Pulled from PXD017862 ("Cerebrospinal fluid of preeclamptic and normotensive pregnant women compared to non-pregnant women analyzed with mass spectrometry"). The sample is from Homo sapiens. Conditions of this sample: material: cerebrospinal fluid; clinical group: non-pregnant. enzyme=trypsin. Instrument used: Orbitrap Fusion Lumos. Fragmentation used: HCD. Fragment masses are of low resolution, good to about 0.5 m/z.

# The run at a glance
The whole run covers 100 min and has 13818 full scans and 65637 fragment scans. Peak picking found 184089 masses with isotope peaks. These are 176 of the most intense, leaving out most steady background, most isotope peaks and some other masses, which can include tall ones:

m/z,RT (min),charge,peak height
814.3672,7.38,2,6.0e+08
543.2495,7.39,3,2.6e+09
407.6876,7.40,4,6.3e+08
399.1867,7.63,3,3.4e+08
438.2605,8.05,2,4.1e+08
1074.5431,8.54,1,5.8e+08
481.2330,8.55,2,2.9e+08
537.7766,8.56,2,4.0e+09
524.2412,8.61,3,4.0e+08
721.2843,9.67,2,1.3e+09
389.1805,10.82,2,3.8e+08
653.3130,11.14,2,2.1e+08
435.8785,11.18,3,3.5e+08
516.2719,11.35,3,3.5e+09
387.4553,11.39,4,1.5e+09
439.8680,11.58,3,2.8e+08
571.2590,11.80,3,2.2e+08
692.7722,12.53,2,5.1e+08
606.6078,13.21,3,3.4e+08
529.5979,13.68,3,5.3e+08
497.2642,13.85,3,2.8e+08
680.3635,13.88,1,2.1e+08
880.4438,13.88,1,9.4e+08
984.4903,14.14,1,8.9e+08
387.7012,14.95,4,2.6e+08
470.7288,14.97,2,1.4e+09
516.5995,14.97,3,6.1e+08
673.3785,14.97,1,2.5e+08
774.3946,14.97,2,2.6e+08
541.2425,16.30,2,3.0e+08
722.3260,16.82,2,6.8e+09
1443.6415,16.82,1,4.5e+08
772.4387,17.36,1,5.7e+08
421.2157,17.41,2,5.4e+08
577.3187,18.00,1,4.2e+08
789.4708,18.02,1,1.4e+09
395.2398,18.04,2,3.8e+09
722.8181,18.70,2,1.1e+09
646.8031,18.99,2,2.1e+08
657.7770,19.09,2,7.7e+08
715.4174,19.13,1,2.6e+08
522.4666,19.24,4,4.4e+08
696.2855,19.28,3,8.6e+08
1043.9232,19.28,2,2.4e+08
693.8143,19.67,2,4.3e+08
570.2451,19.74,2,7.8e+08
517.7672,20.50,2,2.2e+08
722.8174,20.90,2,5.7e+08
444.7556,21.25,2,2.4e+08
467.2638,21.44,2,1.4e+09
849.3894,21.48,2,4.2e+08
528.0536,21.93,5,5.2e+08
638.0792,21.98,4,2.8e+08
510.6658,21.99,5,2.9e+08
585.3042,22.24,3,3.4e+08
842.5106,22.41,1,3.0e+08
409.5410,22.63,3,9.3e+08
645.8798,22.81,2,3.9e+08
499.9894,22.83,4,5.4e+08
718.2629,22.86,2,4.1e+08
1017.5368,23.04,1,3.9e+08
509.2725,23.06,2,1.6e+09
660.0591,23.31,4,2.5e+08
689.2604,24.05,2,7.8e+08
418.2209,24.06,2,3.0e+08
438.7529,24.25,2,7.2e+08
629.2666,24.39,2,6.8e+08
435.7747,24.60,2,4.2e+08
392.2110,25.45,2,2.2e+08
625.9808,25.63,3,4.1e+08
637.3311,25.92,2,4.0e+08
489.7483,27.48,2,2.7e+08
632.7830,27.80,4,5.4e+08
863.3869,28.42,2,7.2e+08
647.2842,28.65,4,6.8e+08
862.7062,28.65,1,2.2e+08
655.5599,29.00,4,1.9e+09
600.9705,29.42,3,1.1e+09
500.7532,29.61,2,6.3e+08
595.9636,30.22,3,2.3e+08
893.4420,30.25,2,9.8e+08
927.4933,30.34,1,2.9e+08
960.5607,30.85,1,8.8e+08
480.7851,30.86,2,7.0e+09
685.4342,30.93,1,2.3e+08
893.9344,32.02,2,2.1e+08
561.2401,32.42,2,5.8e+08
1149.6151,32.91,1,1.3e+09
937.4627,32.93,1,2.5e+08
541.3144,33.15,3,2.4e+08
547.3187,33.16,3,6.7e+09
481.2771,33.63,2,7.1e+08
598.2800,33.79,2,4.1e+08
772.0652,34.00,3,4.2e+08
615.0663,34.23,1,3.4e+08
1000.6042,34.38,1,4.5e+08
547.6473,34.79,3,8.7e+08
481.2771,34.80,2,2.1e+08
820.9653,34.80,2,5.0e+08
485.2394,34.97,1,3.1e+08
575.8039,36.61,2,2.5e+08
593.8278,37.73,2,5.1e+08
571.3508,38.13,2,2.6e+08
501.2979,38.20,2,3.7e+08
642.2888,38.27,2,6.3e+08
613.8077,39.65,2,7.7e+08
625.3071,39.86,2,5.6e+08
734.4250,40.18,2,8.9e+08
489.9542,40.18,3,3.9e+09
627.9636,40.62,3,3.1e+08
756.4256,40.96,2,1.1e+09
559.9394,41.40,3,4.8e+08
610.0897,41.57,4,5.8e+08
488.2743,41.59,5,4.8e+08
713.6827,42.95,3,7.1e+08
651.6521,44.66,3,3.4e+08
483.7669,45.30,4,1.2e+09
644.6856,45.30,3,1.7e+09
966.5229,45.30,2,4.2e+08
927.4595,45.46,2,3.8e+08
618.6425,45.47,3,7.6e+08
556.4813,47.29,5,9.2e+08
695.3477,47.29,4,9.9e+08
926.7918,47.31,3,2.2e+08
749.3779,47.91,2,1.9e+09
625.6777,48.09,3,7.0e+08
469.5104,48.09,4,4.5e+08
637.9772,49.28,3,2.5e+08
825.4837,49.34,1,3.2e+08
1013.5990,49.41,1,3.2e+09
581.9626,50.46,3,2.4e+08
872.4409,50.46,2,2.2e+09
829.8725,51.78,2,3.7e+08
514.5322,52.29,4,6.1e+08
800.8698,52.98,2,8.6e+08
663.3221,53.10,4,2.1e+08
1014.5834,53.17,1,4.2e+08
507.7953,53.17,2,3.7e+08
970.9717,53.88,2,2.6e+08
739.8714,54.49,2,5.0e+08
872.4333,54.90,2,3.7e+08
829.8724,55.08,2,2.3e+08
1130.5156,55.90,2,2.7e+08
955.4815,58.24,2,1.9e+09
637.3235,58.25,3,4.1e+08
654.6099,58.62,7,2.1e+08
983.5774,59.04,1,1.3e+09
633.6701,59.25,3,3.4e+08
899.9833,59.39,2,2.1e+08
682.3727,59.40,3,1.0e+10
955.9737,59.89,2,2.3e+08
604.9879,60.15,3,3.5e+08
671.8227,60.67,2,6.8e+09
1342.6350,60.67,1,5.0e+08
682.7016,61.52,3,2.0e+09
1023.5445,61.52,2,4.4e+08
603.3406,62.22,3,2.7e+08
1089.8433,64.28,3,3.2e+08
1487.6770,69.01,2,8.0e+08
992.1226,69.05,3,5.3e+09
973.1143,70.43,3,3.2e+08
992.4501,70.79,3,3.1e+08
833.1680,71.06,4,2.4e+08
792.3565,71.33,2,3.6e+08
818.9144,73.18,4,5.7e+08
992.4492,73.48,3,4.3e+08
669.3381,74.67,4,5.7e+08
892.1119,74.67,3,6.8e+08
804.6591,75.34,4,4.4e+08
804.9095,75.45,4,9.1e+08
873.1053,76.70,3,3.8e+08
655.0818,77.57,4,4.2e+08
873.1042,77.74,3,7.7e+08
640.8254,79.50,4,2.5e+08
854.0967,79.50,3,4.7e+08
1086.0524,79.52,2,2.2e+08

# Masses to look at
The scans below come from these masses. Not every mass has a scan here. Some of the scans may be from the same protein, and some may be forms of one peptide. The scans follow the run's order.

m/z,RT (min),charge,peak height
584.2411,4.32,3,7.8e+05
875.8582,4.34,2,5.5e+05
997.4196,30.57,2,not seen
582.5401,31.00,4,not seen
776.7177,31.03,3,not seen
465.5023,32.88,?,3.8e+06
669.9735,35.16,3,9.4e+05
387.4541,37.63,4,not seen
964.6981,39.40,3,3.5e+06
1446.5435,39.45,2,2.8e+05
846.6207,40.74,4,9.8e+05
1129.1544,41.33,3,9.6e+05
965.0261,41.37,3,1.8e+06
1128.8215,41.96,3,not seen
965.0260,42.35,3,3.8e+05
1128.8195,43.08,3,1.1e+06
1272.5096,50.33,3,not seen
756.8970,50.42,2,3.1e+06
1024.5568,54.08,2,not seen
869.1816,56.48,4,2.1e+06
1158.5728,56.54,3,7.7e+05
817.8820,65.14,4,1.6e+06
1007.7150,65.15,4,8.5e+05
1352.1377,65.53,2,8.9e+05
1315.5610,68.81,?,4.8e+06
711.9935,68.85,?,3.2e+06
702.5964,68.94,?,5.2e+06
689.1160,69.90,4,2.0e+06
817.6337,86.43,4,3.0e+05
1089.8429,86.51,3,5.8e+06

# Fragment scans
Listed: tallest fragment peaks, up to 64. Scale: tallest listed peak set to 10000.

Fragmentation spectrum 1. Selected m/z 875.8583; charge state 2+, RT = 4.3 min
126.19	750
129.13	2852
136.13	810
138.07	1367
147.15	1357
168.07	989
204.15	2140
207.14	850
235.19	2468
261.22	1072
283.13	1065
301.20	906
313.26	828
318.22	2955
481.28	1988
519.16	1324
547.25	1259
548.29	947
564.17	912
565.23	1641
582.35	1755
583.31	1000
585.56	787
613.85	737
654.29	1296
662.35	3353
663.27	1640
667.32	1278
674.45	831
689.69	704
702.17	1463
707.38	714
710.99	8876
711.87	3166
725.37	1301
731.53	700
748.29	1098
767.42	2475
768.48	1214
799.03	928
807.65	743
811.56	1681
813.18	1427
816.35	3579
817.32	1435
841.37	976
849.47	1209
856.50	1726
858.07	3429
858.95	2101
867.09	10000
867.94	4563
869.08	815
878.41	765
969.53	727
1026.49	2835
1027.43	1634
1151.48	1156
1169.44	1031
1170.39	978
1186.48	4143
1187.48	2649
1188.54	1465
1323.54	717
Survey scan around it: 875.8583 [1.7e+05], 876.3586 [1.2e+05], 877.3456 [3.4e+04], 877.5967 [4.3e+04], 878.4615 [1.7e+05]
Assignments: y1 at 147.15, y2 at 261.22, y3 at 318.22, y4 at 481.28, y5 at 582.35, y7 at 767.42, y9 at 969.53, y10 at 1026.49, y11 at 1186.48, y12 at 1323.54, y12^2 at 662.35, y13^2 at 710.99, y15^2 at 811.56, b5 at 565.23, b6 at 725.37, b11 at 1169.44, y1-H2O at 129.13, y3-NH3 at 301.20, b3-H2O at 313.26, b5-H2O at 547.25, b6-H2O at 707.38, b11-H2O at 1151.48, a8 at 841.37, p-H2O^2 at 867.09, immonium Y at 136.13, y7 iso1 at 768.48, y10 iso1 at 1027.43, y11 iso1 at 1187.48
Call: ESNPHC[+57.0215]GSDGQTYGNK - confident, 99%
From: Serine protease inhibitor Kazal-type 6 (SPINK6, Q6UWN8)

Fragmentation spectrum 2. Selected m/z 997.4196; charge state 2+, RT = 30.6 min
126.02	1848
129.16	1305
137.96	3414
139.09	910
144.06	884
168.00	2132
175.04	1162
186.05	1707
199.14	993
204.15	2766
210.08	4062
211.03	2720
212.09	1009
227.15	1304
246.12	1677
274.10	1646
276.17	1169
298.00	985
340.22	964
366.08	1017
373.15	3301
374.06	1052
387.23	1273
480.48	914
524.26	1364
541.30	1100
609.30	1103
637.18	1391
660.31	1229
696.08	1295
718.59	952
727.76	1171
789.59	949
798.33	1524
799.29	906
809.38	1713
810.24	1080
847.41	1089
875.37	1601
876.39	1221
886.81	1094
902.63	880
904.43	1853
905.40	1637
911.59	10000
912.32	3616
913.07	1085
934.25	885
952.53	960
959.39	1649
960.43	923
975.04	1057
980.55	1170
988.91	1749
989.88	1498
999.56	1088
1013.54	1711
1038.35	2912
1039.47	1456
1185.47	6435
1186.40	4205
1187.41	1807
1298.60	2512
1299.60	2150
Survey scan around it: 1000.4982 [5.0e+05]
Assignments: y1 at 175.04, y2 at 246.12, y7 at 875.37, y8 at 1038.35, y9 at 1185.47, y10 at 1298.60, y11^2 at 718.59, y12^2 at 798.33, y14^2 at 911.59, b6 at 696.08, b7 at 809.38, b7 iso1 at 810.24, y8 iso1 at 1039.47, y9 iso1 at 1186.40, y10 iso1 at 1299.60
Call: GDPEC[+57.0215]HLFYNEQQ[+0.9840]EAR - possible, 40%; GDPEC[+57.0215]HLFYNEQ[+0.9840]QEAR - possible, 40%; GDPEC[+57.0215]HLFYN[+0.9840]EQQEAR - unlikely, 15%
From: Insulin-like growth factor-binding protein 2 (IGFBP2, P18065)

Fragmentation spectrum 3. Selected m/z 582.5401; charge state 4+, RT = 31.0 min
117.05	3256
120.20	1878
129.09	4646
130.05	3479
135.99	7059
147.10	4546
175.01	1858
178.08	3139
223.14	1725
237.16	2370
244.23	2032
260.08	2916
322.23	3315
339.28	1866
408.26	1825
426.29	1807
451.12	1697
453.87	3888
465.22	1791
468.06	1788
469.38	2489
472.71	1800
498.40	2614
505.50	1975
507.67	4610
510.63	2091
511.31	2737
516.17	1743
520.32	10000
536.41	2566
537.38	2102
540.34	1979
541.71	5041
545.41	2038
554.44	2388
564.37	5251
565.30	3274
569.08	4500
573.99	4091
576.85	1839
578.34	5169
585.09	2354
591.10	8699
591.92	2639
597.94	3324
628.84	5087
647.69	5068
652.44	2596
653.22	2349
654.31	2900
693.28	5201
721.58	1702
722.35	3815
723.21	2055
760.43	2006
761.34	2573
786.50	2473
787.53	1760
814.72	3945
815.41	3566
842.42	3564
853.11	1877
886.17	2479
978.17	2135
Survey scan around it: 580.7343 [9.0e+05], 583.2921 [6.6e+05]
Assignments: y1 at 147.10, y2 at 260.08, y7 at 786.50, y16^3 at 647.69, y17^3 at 693.28, y18^3 at 722.35, b9^2 at 597.94, b14^2 at 886.17, b14^3 at 591.10, b15^3 at 628.84, b16^2 at 978.17, b16^3 at 652.44, y1-H2O at 129.09, y4-H2O at 426.29, y5-NH3 at 540.34, a2 at 223.14, p-H2O^4 at 578.34, immonium Y at 135.99
Call: YSHYNERDEIPHNDIALLK - confident, 99%
From: Factor VII-activating protease (HABP2, Q14520)

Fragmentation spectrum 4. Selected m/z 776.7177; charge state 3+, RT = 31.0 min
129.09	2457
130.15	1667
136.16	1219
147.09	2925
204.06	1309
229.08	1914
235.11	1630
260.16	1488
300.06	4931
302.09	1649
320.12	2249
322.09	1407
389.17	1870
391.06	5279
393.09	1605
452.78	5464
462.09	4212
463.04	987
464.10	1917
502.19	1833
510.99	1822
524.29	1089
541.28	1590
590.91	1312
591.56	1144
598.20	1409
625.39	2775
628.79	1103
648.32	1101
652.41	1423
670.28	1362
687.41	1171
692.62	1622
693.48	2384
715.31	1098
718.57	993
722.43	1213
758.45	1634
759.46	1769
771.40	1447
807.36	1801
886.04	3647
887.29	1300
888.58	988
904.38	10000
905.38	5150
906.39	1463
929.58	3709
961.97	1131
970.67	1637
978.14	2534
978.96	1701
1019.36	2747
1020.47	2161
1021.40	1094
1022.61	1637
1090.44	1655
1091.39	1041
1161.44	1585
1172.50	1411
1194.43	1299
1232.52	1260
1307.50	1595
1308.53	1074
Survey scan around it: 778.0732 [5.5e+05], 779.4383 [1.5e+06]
Assignments: y1 at 147.09, y2 at 260.16, y8^2 at 462.09, y9^2 at 510.99, y16^2 at 970.67, b9 at 1194.43, b9^2 at 598.20, b10 at 1307.50, b12^2 at 771.40, b14^2 at 886.04, b15^3 at 628.79, b16^2 at 978.14, y1-H2O at 129.09, b5-NH3 at 648.32, immonium Y at 136.16, b10 iso1 at 1308.53
Call: YSHYNERDEIPHNDIALLK selected as M+1 - probable, 90%
From: Factor VII-activating protease (HABP2, Q14520)

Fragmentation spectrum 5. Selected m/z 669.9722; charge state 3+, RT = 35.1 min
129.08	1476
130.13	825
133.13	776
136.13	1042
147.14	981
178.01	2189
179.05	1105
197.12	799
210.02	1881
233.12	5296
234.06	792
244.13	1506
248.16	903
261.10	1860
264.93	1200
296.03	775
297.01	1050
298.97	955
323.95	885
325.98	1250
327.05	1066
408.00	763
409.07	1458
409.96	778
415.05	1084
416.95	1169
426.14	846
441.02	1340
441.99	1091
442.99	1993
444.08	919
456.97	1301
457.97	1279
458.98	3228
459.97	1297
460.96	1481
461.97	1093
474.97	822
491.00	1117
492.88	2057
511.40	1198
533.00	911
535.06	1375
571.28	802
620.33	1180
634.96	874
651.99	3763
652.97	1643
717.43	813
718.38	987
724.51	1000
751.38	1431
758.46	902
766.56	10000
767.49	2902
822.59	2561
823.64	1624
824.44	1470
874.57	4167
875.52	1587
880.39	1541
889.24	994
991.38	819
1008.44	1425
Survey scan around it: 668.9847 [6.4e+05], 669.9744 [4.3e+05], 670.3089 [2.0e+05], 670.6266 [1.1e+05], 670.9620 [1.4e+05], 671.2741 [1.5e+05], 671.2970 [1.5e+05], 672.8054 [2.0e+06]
Assignments: no ion series assigned
Call: unassigned

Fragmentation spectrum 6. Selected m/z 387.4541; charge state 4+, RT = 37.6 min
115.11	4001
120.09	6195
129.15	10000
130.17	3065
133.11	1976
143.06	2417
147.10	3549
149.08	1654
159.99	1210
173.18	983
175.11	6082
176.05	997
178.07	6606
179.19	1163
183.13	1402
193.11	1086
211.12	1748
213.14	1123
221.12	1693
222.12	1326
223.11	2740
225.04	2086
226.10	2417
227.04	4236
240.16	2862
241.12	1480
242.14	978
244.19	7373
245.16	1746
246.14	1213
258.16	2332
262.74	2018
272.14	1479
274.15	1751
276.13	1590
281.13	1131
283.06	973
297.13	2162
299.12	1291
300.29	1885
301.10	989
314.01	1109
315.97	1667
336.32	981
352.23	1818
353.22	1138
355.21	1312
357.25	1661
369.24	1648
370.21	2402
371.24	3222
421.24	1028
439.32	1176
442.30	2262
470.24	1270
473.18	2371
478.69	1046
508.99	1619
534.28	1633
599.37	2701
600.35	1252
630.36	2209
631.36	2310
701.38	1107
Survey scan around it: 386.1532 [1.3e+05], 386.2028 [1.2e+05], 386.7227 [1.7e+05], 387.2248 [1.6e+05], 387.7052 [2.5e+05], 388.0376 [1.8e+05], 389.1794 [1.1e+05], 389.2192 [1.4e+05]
Assignments: y1 at 147.10, y2 at 276.13, b2 at 143.06, b3 at 240.16, b7^2 at 369.24, y1-H2O at 129.15, a2 at 115.11
Call: AAPISC[+57.0215]HVQVAHEK - unlikely, 15%; ERIEAQN[+0.9840]KPFDAK - unlikely, 15%; ERIEAQ[+0.9840]NKPFDAK - unlikely, 10%; ERIEAQNKPFDAK selected as M+1 - unlikely, 5%; anything else - possible, 55%

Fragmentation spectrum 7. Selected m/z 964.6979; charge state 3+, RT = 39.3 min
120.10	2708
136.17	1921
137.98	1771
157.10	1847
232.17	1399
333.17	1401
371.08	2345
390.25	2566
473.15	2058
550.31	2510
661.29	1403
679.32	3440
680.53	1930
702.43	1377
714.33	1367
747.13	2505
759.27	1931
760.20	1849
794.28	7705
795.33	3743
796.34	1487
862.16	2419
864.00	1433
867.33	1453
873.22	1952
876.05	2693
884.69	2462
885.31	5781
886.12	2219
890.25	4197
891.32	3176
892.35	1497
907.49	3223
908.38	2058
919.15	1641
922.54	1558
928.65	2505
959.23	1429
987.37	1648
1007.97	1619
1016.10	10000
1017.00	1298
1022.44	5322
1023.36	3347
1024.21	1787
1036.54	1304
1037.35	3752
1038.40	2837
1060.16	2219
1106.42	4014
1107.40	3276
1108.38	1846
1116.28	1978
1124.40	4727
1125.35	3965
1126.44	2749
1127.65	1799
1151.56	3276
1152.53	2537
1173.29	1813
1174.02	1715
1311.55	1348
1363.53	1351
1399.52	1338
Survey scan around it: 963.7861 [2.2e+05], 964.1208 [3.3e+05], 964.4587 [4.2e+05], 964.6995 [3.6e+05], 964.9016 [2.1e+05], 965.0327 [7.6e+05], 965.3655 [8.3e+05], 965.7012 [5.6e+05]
Assignments: y2 at 232.17, y3 at 333.17, y4 at 390.25, y5 at 550.31, y6 at 679.32, y7 at 794.28, y8 at 907.49, y9 at 1022.44, y10 at 1151.56, y11 at 1311.55, y16^2 at 885.31, y17^2 at 928.65, b4 at 473.15, b6 at 702.43, b7 at 759.27, b8 at 890.25, b9 at 1037.35, b10 at 1124.40, y1-H2O at 157.10, y6-H2O at 661.29, y16-H2O^2 at 876.05, b8-NH3 at 873.22, b10-H2O at 1106.42, immonium F at 120.10, immonium Y at 136.17, y7 iso1 at 795.33, y8 iso1 at 908.38, y9 iso1 at 1023.36, b9 iso1 at 1038.40, b10 iso1 at 1125.35, y10 iso1 at 1152.53
Call: DGYHDNGMFSPSGESC[+57.0215]EDIDEC[+57.0215]GTGR - confident, 99%
From: Protein kinase C-binding protein NELL2 (NELL2, Q99435)

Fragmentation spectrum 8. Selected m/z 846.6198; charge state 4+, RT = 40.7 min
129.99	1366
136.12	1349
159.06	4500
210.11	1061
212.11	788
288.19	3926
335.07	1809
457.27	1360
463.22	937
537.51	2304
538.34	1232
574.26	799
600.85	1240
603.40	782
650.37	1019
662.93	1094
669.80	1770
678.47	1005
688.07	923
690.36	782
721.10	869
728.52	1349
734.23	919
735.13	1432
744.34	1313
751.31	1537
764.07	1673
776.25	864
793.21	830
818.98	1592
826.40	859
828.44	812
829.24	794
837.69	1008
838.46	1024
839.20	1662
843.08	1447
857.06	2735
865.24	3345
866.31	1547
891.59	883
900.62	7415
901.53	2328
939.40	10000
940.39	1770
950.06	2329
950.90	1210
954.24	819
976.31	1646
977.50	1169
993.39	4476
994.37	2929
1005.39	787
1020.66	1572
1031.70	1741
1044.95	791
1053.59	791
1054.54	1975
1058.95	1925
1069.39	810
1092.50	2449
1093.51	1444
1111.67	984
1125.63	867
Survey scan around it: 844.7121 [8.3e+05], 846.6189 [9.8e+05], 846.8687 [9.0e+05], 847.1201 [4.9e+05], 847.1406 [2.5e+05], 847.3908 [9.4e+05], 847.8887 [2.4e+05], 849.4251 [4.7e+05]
Assignments: y2 at 335.07, y3 at 463.22, y5 at 751.31, y6 at 865.24, y7 at 993.39, y8 at 1092.50, y10^2 at 690.36, b3 at 288.19, b7 at 826.40, b10 at 1125.63, b12^2 at 678.47, b13^2 at 735.13, b19^2 at 1053.59, y4-NH3 at 574.26, y5-NH3 at 734.23, immonium Y at 136.12, immonium W at 159.06, y6 iso1 at 866.31, y7 iso1 at 994.37, y8 iso1 at 1093.51
Call: LSSQC[+57.0215]LHQNGETLYNSGDTWVQNC[+57.0215]QQC[+57.0215]R - confident, 99%
From: Protein kinase C-binding protein NELL2 (NELL2, Q99435)

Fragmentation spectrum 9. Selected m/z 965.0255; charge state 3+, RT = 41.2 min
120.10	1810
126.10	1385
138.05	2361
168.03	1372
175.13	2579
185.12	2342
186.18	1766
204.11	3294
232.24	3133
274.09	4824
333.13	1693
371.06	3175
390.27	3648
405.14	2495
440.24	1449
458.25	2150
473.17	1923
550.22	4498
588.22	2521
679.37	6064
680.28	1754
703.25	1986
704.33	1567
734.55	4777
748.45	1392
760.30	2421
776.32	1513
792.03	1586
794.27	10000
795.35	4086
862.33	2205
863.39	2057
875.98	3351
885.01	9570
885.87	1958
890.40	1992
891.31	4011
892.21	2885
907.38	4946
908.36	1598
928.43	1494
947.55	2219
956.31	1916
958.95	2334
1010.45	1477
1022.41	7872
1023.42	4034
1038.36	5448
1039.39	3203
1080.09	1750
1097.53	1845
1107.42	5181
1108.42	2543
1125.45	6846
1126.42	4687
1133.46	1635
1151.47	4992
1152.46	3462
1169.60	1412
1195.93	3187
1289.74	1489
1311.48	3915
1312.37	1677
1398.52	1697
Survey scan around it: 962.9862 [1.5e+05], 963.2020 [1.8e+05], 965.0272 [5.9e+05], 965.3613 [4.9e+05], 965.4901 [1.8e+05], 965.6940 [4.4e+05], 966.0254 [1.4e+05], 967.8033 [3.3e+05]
Compared with scan 7, the neutral mass is about 0.98 Da heavier. Recurring here: scan 7's y6, y7, y8, y9, y10, y11, y16^2 and y17^2.
Assignments: y1 at 175.13, y2 at 232.24, y3 at 333.13, y4 at 390.27, y5 at 550.22, y6 at 679.37, y7 at 794.27, y8 at 907.38, y9 at 1022.41, y10 at 1151.47, y11 at 1311.48, y12 at 1398.52, y16^2 at 885.01, y17^2 at 928.43, b4 at 473.17, b5 at 588.22, b6 at 703.25, b7 at 760.30, b8 at 891.31, b9 at 1038.36, b10 at 1125.45, b14^2 at 748.45, b15^2 at 792.03, y7-H2O at 776.32, y8-NH3 at 890.40, y10-H2O at 1133.46, b10-H2O at 1107.42, immonium F at 120.10, y6 iso1 at 680.28, y7 iso1 at 795.35, b8 iso1 at 892.21, y8 iso1 at 908.36, y9 iso1 at 1023.42, b9 iso1 at 1039.39, b10-H2O iso1 at 1108.42, b10 iso1 at 1126.42, y10 iso1 at 1152.46, y11 iso1 at 1312.37
Call: DGYHDN[+0.9840]GMFSPSGESC[+57.0215]EDIDEC[+57.0215]GTGR - confident, 98%
From: Protein kinase C-binding protein NELL2 (NELL2, Q99435)

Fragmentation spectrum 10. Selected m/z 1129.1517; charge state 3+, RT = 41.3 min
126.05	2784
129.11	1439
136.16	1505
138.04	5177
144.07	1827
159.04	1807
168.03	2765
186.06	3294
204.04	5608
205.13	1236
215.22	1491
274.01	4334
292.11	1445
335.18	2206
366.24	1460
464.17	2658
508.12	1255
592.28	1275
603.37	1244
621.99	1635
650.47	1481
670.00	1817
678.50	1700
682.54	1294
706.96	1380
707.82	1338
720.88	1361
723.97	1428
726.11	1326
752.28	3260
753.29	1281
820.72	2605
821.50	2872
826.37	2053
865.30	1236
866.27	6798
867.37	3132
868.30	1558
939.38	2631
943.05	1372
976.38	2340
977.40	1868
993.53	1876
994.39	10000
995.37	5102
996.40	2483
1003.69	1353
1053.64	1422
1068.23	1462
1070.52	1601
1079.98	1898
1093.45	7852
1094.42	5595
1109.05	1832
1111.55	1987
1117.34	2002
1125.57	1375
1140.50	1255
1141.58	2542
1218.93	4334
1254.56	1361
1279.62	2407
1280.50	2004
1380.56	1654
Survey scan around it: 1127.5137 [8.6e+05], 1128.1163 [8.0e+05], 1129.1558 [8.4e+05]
Assignments: y2 at 335.18, y2^2 at 168.03, y3 at 464.17, y4 at 592.28, y5 at 752.28, y6 at 866.27, y7 at 994.39, y8 at 1093.45, y9 at 1279.62, y10 at 1380.56, b7 at 826.37, b10 at 1125.57, b11 at 1254.56, b12^2 at 678.50, b19^2 at 1053.64, y7-H2O at 976.38, immonium Y at 136.16, immonium W at 159.04, y5 iso1 at 753.29, y6 iso1 at 867.37, y7 iso1 at 995.37, y8 iso1 at 1094.42, y9 iso1 at 1280.50
Call: LSSQC[+57.0215]LHQNGETLYNSGDTWVQNC[+57.0215]QQ[+0.9840]C[+57.0215]R selected as M+1 - likely, 65%; LSSQC[+57.0215]LHQNGETLYN[+0.9840]SGDTWVQNC[+57.0215]QQ[+0.9840]C[+57.0215]R - unlikely, 15%; anything else - unlikely, 20%
From: Protein kinase C-binding protein NELL2 (NELL2, Q99435)

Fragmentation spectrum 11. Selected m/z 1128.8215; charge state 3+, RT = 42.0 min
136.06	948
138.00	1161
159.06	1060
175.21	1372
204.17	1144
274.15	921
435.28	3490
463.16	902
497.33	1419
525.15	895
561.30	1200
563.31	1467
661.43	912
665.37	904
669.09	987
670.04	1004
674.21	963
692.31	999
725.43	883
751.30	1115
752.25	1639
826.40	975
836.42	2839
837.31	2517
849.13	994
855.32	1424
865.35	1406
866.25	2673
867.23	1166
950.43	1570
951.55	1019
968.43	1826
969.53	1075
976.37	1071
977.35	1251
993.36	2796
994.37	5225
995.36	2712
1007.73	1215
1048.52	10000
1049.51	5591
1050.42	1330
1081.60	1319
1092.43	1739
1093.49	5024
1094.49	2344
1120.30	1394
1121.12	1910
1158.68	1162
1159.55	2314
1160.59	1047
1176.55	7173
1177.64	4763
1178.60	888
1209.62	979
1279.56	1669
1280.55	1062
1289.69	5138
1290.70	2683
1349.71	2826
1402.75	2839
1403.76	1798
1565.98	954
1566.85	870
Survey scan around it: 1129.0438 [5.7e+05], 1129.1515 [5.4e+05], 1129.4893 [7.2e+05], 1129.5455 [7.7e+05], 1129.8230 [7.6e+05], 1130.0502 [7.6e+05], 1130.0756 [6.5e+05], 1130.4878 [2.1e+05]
Assignments: y1 at 175.21, y3 at 463.16, y5 at 752.25, y6 at 866.25, y7 at 994.37, y8 at 1093.49, y9 at 1279.56, b7 at 826.40, b10^2 at 563.31, y7-H2O at 976.37, y7-NH3 at 977.35, immonium Y at 136.06, immonium W at 159.06, y6 iso1 at 867.23, y7 iso1 at 995.36, y8 iso1 at 1094.49, y9 iso1 at 1280.55
Call: LSSQC[+57.0215]LHQNGETLYNSGDTWVQNC[+57.0215]Q[+0.9840]QC[+57.0215]R - possible, 60%; LSSQC[+57.0215]LHQNGETLYNSGDTWVQN[+0.9840]C[+57.0215]QQC[+57.0215]R - unlikely, 15%; LSSQC[+57.0215]LHQNGETLYNSGDTWVQ[+0.9840]NC[+57.0215]QQC[+57.0215]R - unlikely, 10%; LSSQC[+57.0215]LHQNGETLYNSGDTWVQNC[+57.0215]QQ[+0.9840]C[+57.0215]R - unlikely, 10%
From: Protein kinase C-binding protein NELL2 (NELL2, Q99435)

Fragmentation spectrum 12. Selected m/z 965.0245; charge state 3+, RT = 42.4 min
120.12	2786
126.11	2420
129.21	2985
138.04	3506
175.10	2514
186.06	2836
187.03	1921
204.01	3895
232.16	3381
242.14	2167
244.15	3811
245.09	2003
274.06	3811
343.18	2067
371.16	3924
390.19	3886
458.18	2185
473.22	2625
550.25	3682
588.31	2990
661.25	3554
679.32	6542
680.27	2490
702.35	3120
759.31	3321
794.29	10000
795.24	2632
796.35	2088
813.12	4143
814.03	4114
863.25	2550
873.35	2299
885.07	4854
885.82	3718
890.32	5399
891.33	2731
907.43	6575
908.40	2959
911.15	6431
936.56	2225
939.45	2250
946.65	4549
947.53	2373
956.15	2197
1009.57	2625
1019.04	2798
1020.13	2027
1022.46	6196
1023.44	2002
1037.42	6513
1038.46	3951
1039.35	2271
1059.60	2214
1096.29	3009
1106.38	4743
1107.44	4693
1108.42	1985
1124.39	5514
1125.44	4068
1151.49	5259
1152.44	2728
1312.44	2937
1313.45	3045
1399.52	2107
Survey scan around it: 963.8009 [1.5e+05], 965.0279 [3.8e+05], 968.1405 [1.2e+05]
The same precursor as scan 9. Recurring here: that scan's y4, y5, y6, y7, y8, y9, y10 and y16^2.
Assignments: y1 at 175.10, y2 at 232.16, y4 at 390.19, y5 at 550.25, y6 at 679.32, y7 at 794.29, y8 at 907.43, y9 at 1022.46, y10 at 1151.49, y16^2 at 885.07, y20^2 at 1096.29, b4 at 473.22, b5 at 588.31, b17^2 at 936.56, b8-H2O at 873.35, immonium F at 120.12, y6 iso1 at 680.27, y7 iso1 at 795.24, y8 iso1 at 908.40, y9 iso1 at 1023.44, y10 iso1 at 1152.44
Call: DGYHDN[+0.9840]GMFSPSGESC[+57.0215]EDIDEC[+57.0215]GTGR - possible, 60%; anything else - possible, 40%
From: Protein kinase C-binding protein NELL2 (NELL2, Q99435), if the peptide is right

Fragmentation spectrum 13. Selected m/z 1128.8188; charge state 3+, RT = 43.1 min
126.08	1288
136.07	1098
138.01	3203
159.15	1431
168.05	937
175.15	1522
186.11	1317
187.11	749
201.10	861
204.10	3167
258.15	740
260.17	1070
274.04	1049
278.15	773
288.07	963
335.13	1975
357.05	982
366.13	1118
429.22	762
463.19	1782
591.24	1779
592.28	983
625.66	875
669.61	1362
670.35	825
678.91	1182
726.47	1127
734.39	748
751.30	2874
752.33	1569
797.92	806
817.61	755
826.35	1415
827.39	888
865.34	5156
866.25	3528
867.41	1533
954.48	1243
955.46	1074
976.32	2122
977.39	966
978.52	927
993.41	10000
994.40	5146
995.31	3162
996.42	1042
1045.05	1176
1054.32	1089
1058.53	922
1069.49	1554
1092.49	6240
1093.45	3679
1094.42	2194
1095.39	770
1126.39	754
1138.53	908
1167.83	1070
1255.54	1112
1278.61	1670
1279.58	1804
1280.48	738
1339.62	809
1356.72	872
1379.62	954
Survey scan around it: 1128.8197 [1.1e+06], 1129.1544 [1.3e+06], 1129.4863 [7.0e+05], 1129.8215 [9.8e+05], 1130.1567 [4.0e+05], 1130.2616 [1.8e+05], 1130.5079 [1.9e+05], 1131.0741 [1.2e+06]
Relative to scan 8, the neutral mass is about 0.98 Da heavier. Shared peaks include that scan's b7, b12^2, y2, y3, y5, y6, y7 and y8.
Assignments: y1 at 175.15, y2 at 335.13, y2^2 at 168.05, y3 at 463.19, y4 at 591.24, y5 at 751.30, y6 at 865.34, y7 at 993.41, y8 at 1092.49, y9 at 1278.61, y10 at 1379.62, b2 at 201.10, b3 at 288.07, b7 at 826.35, b8 at 954.48, b9 at 1069.49, b10 at 1126.39, b11 at 1255.54, b12 at 1356.72, b12^2 at 678.91, b19^2 at 1054.32, y5-NH3 at 734.39, y7-NH3 at 976.32, b19-H2O^2 at 1045.05, a3 at 260.17, y22-H2O^2 or b12-NH3 at 1339.62, immonium Y at 136.07, immonium W at 159.15, y5 iso1 at 752.33, b7 iso1 at 827.39, y6 iso1 at 866.25, y7-NH3 iso1 at 977.39, y7 iso1 at 994.40, y8 iso1 at 1093.45
Call: LSSQC[+57.0215]LHQN[+0.9840]GETLYNSGDTWVQNC[+57.0215]QQC[+57.0215]R - likely, 70%; LSSQ[+0.9840]C[+57.0215]LHQNGETLYNSGDTWVQNC[+57.0215]QQC[+57.0215]R - unlikely, 15%; LSSQC[+57.0215]LHQ[+0.9840]NGETLYNSGDTWVQNC[+57.0215]QQC[+57.0215]R - unlikely, 10%
From: Protein kinase C-binding protein NELL2 (NELL2, Q99435)

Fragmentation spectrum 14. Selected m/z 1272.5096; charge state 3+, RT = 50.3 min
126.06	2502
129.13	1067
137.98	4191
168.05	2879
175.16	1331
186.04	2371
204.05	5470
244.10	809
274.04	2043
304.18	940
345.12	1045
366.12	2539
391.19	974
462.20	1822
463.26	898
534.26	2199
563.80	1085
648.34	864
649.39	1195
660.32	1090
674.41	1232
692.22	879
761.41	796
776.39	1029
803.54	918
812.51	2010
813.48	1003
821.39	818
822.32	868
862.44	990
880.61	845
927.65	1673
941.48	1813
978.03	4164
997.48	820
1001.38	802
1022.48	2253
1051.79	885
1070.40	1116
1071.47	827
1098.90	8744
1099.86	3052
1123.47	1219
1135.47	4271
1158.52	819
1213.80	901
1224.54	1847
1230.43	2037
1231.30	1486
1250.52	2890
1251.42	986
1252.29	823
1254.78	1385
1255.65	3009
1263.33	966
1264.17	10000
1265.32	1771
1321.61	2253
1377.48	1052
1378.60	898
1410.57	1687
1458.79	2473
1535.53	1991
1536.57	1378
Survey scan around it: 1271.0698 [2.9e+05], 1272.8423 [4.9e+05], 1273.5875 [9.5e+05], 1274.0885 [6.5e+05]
Assignments: y1 at 175.16, y4 at 534.26, y5 at 649.39, y6 at 812.51, y7 at 941.48, y8 at 1070.40, y9 at 1230.43, y10 at 1377.48, y12 at 1535.53, b10 at 1123.47, b2-H2O at 244.10, b3-H2O at 345.12, a7 at 776.39, y6 iso1 at 813.48, y8 iso1 at 1071.47, y9 iso1 at 1231.30, y10 iso1 at 1378.60, y12 iso1 at 1536.57
Call: C[+57.0215]TTKPSEATFSC[+57.0215]TC[+57.0215]EEQYVGTFC[+57.0215]EEYDAC[+57.0215]QR selected as M+1 - probable, 90%
From: Delta and Notch-like epidermal growth factor-related receptor (DNER, Q8NFT8)

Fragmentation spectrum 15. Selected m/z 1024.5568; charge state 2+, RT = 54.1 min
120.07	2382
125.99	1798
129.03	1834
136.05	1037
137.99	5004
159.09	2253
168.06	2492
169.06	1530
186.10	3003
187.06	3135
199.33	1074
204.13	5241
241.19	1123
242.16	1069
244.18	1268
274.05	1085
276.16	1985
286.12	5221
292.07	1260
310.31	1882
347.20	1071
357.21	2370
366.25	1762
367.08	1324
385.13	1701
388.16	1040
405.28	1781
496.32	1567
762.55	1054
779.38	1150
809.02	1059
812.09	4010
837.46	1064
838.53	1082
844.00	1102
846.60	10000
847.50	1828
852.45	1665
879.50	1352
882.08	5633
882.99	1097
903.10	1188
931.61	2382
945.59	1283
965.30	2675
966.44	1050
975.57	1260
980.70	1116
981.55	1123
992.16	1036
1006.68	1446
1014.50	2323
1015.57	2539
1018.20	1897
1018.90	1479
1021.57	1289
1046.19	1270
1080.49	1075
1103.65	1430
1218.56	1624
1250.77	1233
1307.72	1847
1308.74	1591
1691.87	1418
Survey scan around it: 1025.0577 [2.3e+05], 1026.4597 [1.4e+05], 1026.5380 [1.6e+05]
Assignments: y7 at 852.45, y9 at 1080.49, y11 at 1250.77, y12 at 1307.72, y14^2 at 762.55, y16 at 1691.87, y16^2 at 846.60, y17^2 at 882.08, y18^2 at 931.61, b2 at 187.06, b3 at 286.12, b4 at 357.21, y1-H2O at 129.03, a2 at 159.09, b10-H2O or y16-H2O^2 at 837.46, p-H2O^2 at 1015.57, immonium F at 120.07, y12 iso1 at 1308.74
Call: SVVAPATDGGLN[+0.9840]LTSTFLRK - probable, 95%
From: Prostaglandin-H2 D-isomerase (PTGDS, P41222)

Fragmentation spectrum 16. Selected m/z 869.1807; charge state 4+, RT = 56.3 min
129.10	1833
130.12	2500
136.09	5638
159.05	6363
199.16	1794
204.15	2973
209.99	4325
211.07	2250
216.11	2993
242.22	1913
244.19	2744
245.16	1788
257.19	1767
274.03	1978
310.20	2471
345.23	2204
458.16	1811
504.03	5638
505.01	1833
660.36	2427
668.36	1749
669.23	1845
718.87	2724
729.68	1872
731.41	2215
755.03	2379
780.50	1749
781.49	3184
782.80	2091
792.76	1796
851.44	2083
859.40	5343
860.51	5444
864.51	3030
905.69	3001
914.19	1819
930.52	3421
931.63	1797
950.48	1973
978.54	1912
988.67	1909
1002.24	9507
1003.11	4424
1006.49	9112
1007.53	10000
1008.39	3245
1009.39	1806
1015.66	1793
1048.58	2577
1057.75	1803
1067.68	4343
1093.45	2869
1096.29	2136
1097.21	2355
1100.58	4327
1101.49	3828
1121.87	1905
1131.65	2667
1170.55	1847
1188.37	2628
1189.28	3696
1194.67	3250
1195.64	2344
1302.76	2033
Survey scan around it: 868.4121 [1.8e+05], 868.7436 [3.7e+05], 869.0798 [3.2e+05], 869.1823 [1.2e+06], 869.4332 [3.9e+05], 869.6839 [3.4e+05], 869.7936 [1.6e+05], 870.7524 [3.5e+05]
Assignments: y2 at 204.15, y6 at 660.36, y7 at 731.41, y9 at 859.40, y10 at 930.52, y11 at 1093.45, y12 at 1194.67, y19^2 at 1002.24, y24^2 at 1302.76, y27^3 at 978.54, y29^3 at 1048.58, y31^3 at 1096.29, b2 at 274.03, y1-H2O at 129.10, y1-NH3 at 130.12, y20-H2O^2 at 1057.75, b8-H2O at 851.44, p-H2O^4 at 864.51, immonium Y at 136.09, immonium W at 159.05, y10 iso1 at 931.63, y12 iso1 at 1195.64
Call: WSGPLSLQEVDEQPQ[+0.9840]HPLHVTYAGAAVDELGK selected as M+1 - possible, 45%; WSGPLSLQEVDEQ[+0.9840]PQHPLHVTYAGAAVDELGK selected as M+1 - possible, 40%; anything else - unlikely, 15%
From: Phosphatidylethanolamine-binding protein 1 (PEBP1, P30086)

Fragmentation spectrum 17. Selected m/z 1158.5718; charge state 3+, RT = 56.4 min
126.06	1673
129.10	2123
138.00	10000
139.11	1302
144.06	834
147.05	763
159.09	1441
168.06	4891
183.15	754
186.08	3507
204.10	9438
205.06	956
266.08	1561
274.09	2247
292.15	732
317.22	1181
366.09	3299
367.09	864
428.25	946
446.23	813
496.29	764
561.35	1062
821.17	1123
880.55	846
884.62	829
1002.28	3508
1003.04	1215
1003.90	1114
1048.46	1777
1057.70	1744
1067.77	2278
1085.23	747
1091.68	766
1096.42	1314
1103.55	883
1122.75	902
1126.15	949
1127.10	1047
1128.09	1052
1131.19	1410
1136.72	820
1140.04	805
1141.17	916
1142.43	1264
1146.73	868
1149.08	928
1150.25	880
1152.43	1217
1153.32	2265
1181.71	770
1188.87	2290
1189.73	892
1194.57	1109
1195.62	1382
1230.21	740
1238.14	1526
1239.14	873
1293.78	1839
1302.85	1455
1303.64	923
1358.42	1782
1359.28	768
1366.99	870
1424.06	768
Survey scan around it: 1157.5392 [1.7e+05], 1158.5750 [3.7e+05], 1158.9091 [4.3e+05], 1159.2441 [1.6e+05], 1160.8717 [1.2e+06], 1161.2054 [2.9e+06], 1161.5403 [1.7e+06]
Assignments: y1 at 147.05, y2 at 204.10, y3 at 317.22, y4 at 446.23, y5 at 561.35, y7^2 at 366.09, y12 at 1194.57, y16^2 at 821.17, y19^2 at 1002.28, y22^2 at 1188.87, y23^2 at 1238.14, y24^2 at 1302.85, y25^2 at 1366.99, y29^3 at 1048.46, y31^3 at 1096.42, b2 at 274.09, b2^2 at 138.00, b20^2 at 1140.04, y1-H2O at 129.10, y2-H2O at 186.08, y17-H2O^2 at 880.55, y20-H2O^2 at 1057.70, b11-NH3 at 1195.62, b21-H2O^2 at 1181.71, b4 or y4-H2O at 428.25, y21^2 or b20-H2O^2 at 1131.19, y13 or y24-H2O^2 at 1293.78, p-H2O^3 at 1152.43
Call: WSGPLSLQEVDEQ[+0.9840]PQHPLHVTYAGAAVDELGK selected as M+1 - probable, 85%; anything else - unlikely, 15%
From: Phosphatidylethanolamine-binding protein 1 (PEBP1, P30086)

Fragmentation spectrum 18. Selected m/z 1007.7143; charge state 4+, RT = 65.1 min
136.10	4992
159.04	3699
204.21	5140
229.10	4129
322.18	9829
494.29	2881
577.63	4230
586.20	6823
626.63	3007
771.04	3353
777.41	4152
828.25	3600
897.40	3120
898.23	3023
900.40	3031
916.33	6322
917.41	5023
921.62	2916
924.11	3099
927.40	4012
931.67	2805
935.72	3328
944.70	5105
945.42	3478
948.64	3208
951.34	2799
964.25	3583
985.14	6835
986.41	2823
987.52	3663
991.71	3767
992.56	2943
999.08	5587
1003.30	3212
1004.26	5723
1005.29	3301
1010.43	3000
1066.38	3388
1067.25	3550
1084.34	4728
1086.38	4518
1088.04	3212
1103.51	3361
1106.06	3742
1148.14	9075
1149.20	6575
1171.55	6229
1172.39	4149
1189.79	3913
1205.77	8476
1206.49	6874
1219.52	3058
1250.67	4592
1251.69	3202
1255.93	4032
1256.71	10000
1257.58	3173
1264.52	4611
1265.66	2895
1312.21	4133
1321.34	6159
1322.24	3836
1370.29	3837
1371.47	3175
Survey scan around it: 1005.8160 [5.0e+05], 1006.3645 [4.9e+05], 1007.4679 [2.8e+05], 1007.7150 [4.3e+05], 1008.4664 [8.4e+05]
Assignments: y7 at 777.41, y19^2 at 1066.38, y20^2 at 1148.14, y21^2 at 1205.77, y22^2 at 1255.93, y24^2 at 1370.29, b8 at 916.33, b17^2 at 948.64, b30^3 at 1103.51, b9-NH3 at 986.41, y2 or b3 at 322.18, immonium Y at 136.10, immonium W at 159.04
Call: SPHWGSTYSVSVVETDYDQYALLYSQ[+0.9840]GSKGPGEDFR selected as M+1 - possible, 50%; SPHWGSTYSVSVVETDYDQ[+0.9840]YALLYSQGSKGPGEDFR selected as M+1 - possible, 40%
From: Prostaglandin-H2 D-isomerase (PTGDS, P41222)

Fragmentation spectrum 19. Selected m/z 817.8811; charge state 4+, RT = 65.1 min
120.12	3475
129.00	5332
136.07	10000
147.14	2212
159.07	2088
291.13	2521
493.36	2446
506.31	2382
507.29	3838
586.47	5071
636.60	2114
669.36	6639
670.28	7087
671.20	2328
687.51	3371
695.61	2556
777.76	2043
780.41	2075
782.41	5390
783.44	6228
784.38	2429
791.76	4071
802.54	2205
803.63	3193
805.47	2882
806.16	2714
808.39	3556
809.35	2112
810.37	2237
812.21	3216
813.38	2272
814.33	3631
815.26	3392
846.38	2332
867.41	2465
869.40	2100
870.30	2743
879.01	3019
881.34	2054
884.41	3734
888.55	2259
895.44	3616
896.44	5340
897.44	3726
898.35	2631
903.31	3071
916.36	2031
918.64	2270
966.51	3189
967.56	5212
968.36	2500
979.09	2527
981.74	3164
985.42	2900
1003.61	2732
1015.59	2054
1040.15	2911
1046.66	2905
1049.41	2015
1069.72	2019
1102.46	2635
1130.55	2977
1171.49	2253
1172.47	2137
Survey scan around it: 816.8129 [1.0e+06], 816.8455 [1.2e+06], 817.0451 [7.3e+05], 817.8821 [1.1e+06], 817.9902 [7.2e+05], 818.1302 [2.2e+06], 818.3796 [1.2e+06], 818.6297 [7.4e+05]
Assignments: y1 at 147.14, y3 at 291.13, y5 at 507.29, y6 at 670.28, y7 at 783.44, y8 at 896.44, y9 at 967.56, y10 at 1130.55, y12^2 at 687.51, b8 at 916.36, b9 at 1003.61, b10 at 1102.46, b9-H2O at 985.42, b11-H2O at 1171.49, immonium Y at 136.07, immonium W at 159.07, y6 iso1 at 671.20, y7 iso1 at 784.38, y8 iso1 at 897.44
Call: SPHWGSTYSVSVVETDYDQYALLYSQ[+0.9840]GSK - probable, 85%; anything else - unlikely, 15%
From: Prostaglandin-H2 D-isomerase (PTGDS, P41222)

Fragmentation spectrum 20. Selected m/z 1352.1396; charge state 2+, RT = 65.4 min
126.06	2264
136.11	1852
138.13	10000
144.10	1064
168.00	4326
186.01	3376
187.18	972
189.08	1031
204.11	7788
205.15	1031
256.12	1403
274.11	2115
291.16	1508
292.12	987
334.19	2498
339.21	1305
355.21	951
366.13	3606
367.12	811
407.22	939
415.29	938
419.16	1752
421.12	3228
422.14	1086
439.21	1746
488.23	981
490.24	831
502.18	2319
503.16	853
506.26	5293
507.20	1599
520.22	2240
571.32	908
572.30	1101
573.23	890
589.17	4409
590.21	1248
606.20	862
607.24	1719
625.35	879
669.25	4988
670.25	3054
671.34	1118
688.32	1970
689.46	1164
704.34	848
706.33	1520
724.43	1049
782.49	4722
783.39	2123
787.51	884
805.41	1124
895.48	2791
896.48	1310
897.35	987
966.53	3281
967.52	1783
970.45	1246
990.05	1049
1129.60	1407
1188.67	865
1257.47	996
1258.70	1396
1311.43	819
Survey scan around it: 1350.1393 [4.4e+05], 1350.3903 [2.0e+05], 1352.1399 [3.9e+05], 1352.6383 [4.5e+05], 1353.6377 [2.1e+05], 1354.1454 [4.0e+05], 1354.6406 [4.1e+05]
Assignments: y3 at 291.16, y4 at 419.16, y5 at 506.26, y6 at 669.25, y7 at 782.49, y8 at 895.48, y9 at 966.53, y10 at 1129.60, b2 at 189.08, b4 at 439.21, b6 at 625.35, b7 at 724.43, y3-NH3 at 274.11, y5-H2O at 488.23, b3-H2O at 334.19, b4-H2O at 421.12, b5-H2O at 520.22, b6-H2O at 607.24, b7-H2O at 706.33, b8-H2O at 805.41, immonium Y at 136.11, b4-H2O iso1 at 422.14, y5 iso1 at 507.20, y7 iso1 at 783.39, y8 iso1 at 896.48, y9 iso1 at 967.52
Call: STYSVSVVETDYDQYALLYSQGSK - confident, 99%
From: Prostaglandin-H2 D-isomerase (PTGDS, P41222)

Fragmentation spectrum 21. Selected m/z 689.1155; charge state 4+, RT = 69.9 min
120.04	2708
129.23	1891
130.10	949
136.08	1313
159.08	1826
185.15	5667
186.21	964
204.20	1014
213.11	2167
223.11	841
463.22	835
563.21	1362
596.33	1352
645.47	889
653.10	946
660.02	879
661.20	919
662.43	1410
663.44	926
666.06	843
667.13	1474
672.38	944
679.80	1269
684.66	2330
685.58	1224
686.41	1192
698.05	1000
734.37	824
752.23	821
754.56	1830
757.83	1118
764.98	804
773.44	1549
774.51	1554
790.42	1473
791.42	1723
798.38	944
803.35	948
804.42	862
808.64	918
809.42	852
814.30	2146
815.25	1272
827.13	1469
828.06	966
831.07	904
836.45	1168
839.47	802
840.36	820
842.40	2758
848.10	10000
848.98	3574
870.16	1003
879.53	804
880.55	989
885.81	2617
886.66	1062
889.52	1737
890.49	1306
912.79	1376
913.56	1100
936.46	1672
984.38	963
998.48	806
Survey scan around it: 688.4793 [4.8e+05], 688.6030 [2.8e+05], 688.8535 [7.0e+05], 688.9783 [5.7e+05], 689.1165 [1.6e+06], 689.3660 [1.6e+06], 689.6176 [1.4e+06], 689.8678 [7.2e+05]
Assignments: y2 at 204.20, y4 at 463.22, y7 at 791.42, y22^3 at 848.10, b2 at 213.11, b15^2 at 839.47, a2 at 185.15, y7-H2O or b14-H2O^2 at 773.44, immonium W at 159.08
Call: VLTGNPRLDLQEINNWVQAQ[+0.9840]MKGK - unlikely, 30%; VLTGNPRLDLQEINNWVQ[+0.9840]AQMKGK - unlikely, 25%; VLTGNPRLDLQ[+0.9840]EINNWVQAQMKGK - unlikely, 15%; VLTGN[+0.9840]PRLDLQEINNWVQAQMKGK - unlikely, 10%; anything else - unlikely, 20%
From: Pigment epithelium-derived factor (SERPINF1, P36955), if the peptide is right

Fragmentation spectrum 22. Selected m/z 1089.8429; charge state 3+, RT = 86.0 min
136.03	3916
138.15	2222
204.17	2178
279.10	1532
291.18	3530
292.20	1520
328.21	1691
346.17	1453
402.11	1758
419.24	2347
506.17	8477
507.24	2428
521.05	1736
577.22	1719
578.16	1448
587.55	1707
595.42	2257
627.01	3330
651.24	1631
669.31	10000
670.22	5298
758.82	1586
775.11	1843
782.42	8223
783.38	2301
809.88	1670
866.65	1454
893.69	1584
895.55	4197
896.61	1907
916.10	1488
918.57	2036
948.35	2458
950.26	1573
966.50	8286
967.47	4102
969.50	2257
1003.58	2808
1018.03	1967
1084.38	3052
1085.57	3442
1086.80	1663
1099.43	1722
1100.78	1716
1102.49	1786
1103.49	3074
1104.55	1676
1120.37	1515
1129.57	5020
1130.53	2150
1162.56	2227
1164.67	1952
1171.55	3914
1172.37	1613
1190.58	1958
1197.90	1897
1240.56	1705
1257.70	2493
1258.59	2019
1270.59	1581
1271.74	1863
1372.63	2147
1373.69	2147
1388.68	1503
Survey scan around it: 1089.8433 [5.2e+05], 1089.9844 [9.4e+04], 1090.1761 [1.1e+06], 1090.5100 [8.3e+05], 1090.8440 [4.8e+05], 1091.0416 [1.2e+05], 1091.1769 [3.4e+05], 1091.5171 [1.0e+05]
Relative to scan 19, the neutral mass is about 0.99 Da lighter. The peaks in common include that scan's b9, b10 and y3.
Assignments: y3 at 291.18, y4 at 419.24, y5 at 506.17, y6 at 669.31, y7 at 782.42, y8 at 895.55, y9 at 966.50, y10 at 1129.57, y11 at 1257.70, b9 at 1003.58, b10 at 1102.49, b11^2 at 595.42, b14^2 at 758.82, b15^2 at 809.88, b17^2 at 948.35, y6-H2O at 651.24, b11-H2O at 1171.55, b12-H2O at 1270.59, y12 or b24-H2O^2 at 1372.63, immonium Y at 136.03, y5 iso1 at 507.24, y6 iso1 at 670.22, y7 iso1 at 783.38, y8 iso1 at 896.61, y9 iso1 at 967.47, y10 iso1 at 1130.53, b11-H2O iso1 at 1172.37, y11 iso1 at 1258.59
Call: SPHWGSTYSVSVVETDYDQYALLYSQGSK - confident, 99%
From: Prostaglandin-H2 D-isomerase (PTGDS, P41222)

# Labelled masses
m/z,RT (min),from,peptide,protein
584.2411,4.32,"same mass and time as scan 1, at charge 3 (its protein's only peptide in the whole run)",ESNPHC[+57.0215]GSDGQTYGNK,SPINK6 (rests on one peptide)
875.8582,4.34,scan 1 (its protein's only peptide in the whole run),ESNPHC[+57.0215]GSDGQTYGNK,SPINK6 (rests on one peptide)
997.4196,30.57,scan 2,GDPEC[+57.0215]HLFYNEQQ[+0.9840]EAR (site uncertain),IGFBP2
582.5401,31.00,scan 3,YSHYNERDEIPHNDIALLK,HABP2
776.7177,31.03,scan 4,YSHYNERDEIPHNDIALLK selected as M+1,HABP2
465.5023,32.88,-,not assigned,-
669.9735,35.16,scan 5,not assigned,-
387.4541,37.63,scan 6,AAPISC[+57.0215]HVQVAHEK (only a guess),-
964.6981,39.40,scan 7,DGYHDNGMFSPSGESC[+57.0215]EDIDEC[+57.0215]GTGR,NELL2
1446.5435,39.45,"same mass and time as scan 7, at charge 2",DGYHDNGMFSPSGESC[+57.0215]EDIDEC[+57.0215]GTGR,NELL2
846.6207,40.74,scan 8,LSSQC[+57.0215]LHQNGETLYNSGDTWVQNC[+57.0215]QQC[+57.0215]R,NELL2
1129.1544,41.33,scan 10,LSSQC[+57.0215]LHQNGETLYNSGDTWVQNC[+57.0215]QQ[+0.9840]C[+57.0215]R selected as M+1 (uncertain),NELL2
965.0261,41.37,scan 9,DGYHDN[+0.9840]GMFSPSGESC[+57.0215]EDIDEC[+57.0215]GTGR,NELL2
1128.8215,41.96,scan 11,LSSQC[+57.0215]LHQNGETLYNSGDTWVQNC[+57.0215]Q[+0.9840]QC[+57.0215]R (site uncertain),NELL2
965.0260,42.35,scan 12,DGYHDN[+0.9840]GMFSPSGESC[+57.0215]EDIDEC[+57.0215]GTGR (uncertain),"NELL2, if the peptide is right"
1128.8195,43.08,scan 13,LSSQC[+57.0215]LHQN[+0.9840]GETLYNSGDTWVQNC[+57.0215]QQC[+57.0215]R (site uncertain),NELL2
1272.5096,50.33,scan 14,C[+57.0215]TTKPSEATFSC[+57.0215]TC[+57.0215]EEQYVGTFC[+57.0215]EEYDAC[+57.0215]QR selected as M+1,DNER
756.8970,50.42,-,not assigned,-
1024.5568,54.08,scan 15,SVVAPATDGGLN[+0.9840]LTSTFLRK,PTGDS
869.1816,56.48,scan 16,WSGPLSLQEVDEQPQ[+0.9840]HPLHVTYAGAAVDELGK selected as M+1 (uncertain),PEBP1
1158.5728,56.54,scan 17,WSGPLSLQEVDEQ[+0.9840]PQHPLHVTYAGAAVDELGK selected as M+1,PEBP1
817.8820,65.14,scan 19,SPHWGSTYSVSVVETDYDQYALLYSQ[+0.9840]GSK,PTGDS
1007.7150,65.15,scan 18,SPHWGSTYSVSVVETDYDQYALLYSQ[+0.9840]GSKGPGEDFR selected as M+1 (uncertain),PTGDS
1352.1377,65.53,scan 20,STYSVSVVETDYDQYALLYSQGSK,PTGDS
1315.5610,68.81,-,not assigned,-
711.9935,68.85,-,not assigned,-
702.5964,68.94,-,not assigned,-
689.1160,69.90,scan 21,VLTGNPRLDLQEINNWVQAQ[+0.9840]MKGK (only a guess),"SERPINF1, if the peptide is right"
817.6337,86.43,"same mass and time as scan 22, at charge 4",SPHWGSTYSVSVVETDYDQYALLYSQGSK,PTGDS
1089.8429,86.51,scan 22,SPHWGSTYSVSVVETDYDQYALLYSQGSK,PTGDS

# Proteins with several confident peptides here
- Scans 7, 8, 9, 10, 11 and 13: 2 peptides of Protein kinase C-binding protein NELL2 (NELL2, Q99435). These scans cover residues 585-610 and 696-723 of its 816 residues. Scan 12 may belong here too.
- Scans 15, 18, 19, 20 and 22: 4 peptides of Prostaglandin-H2 D-isomerase (PTGDS, P41222). These scans cover residues 67-86 and 109-144 of its 190 residues.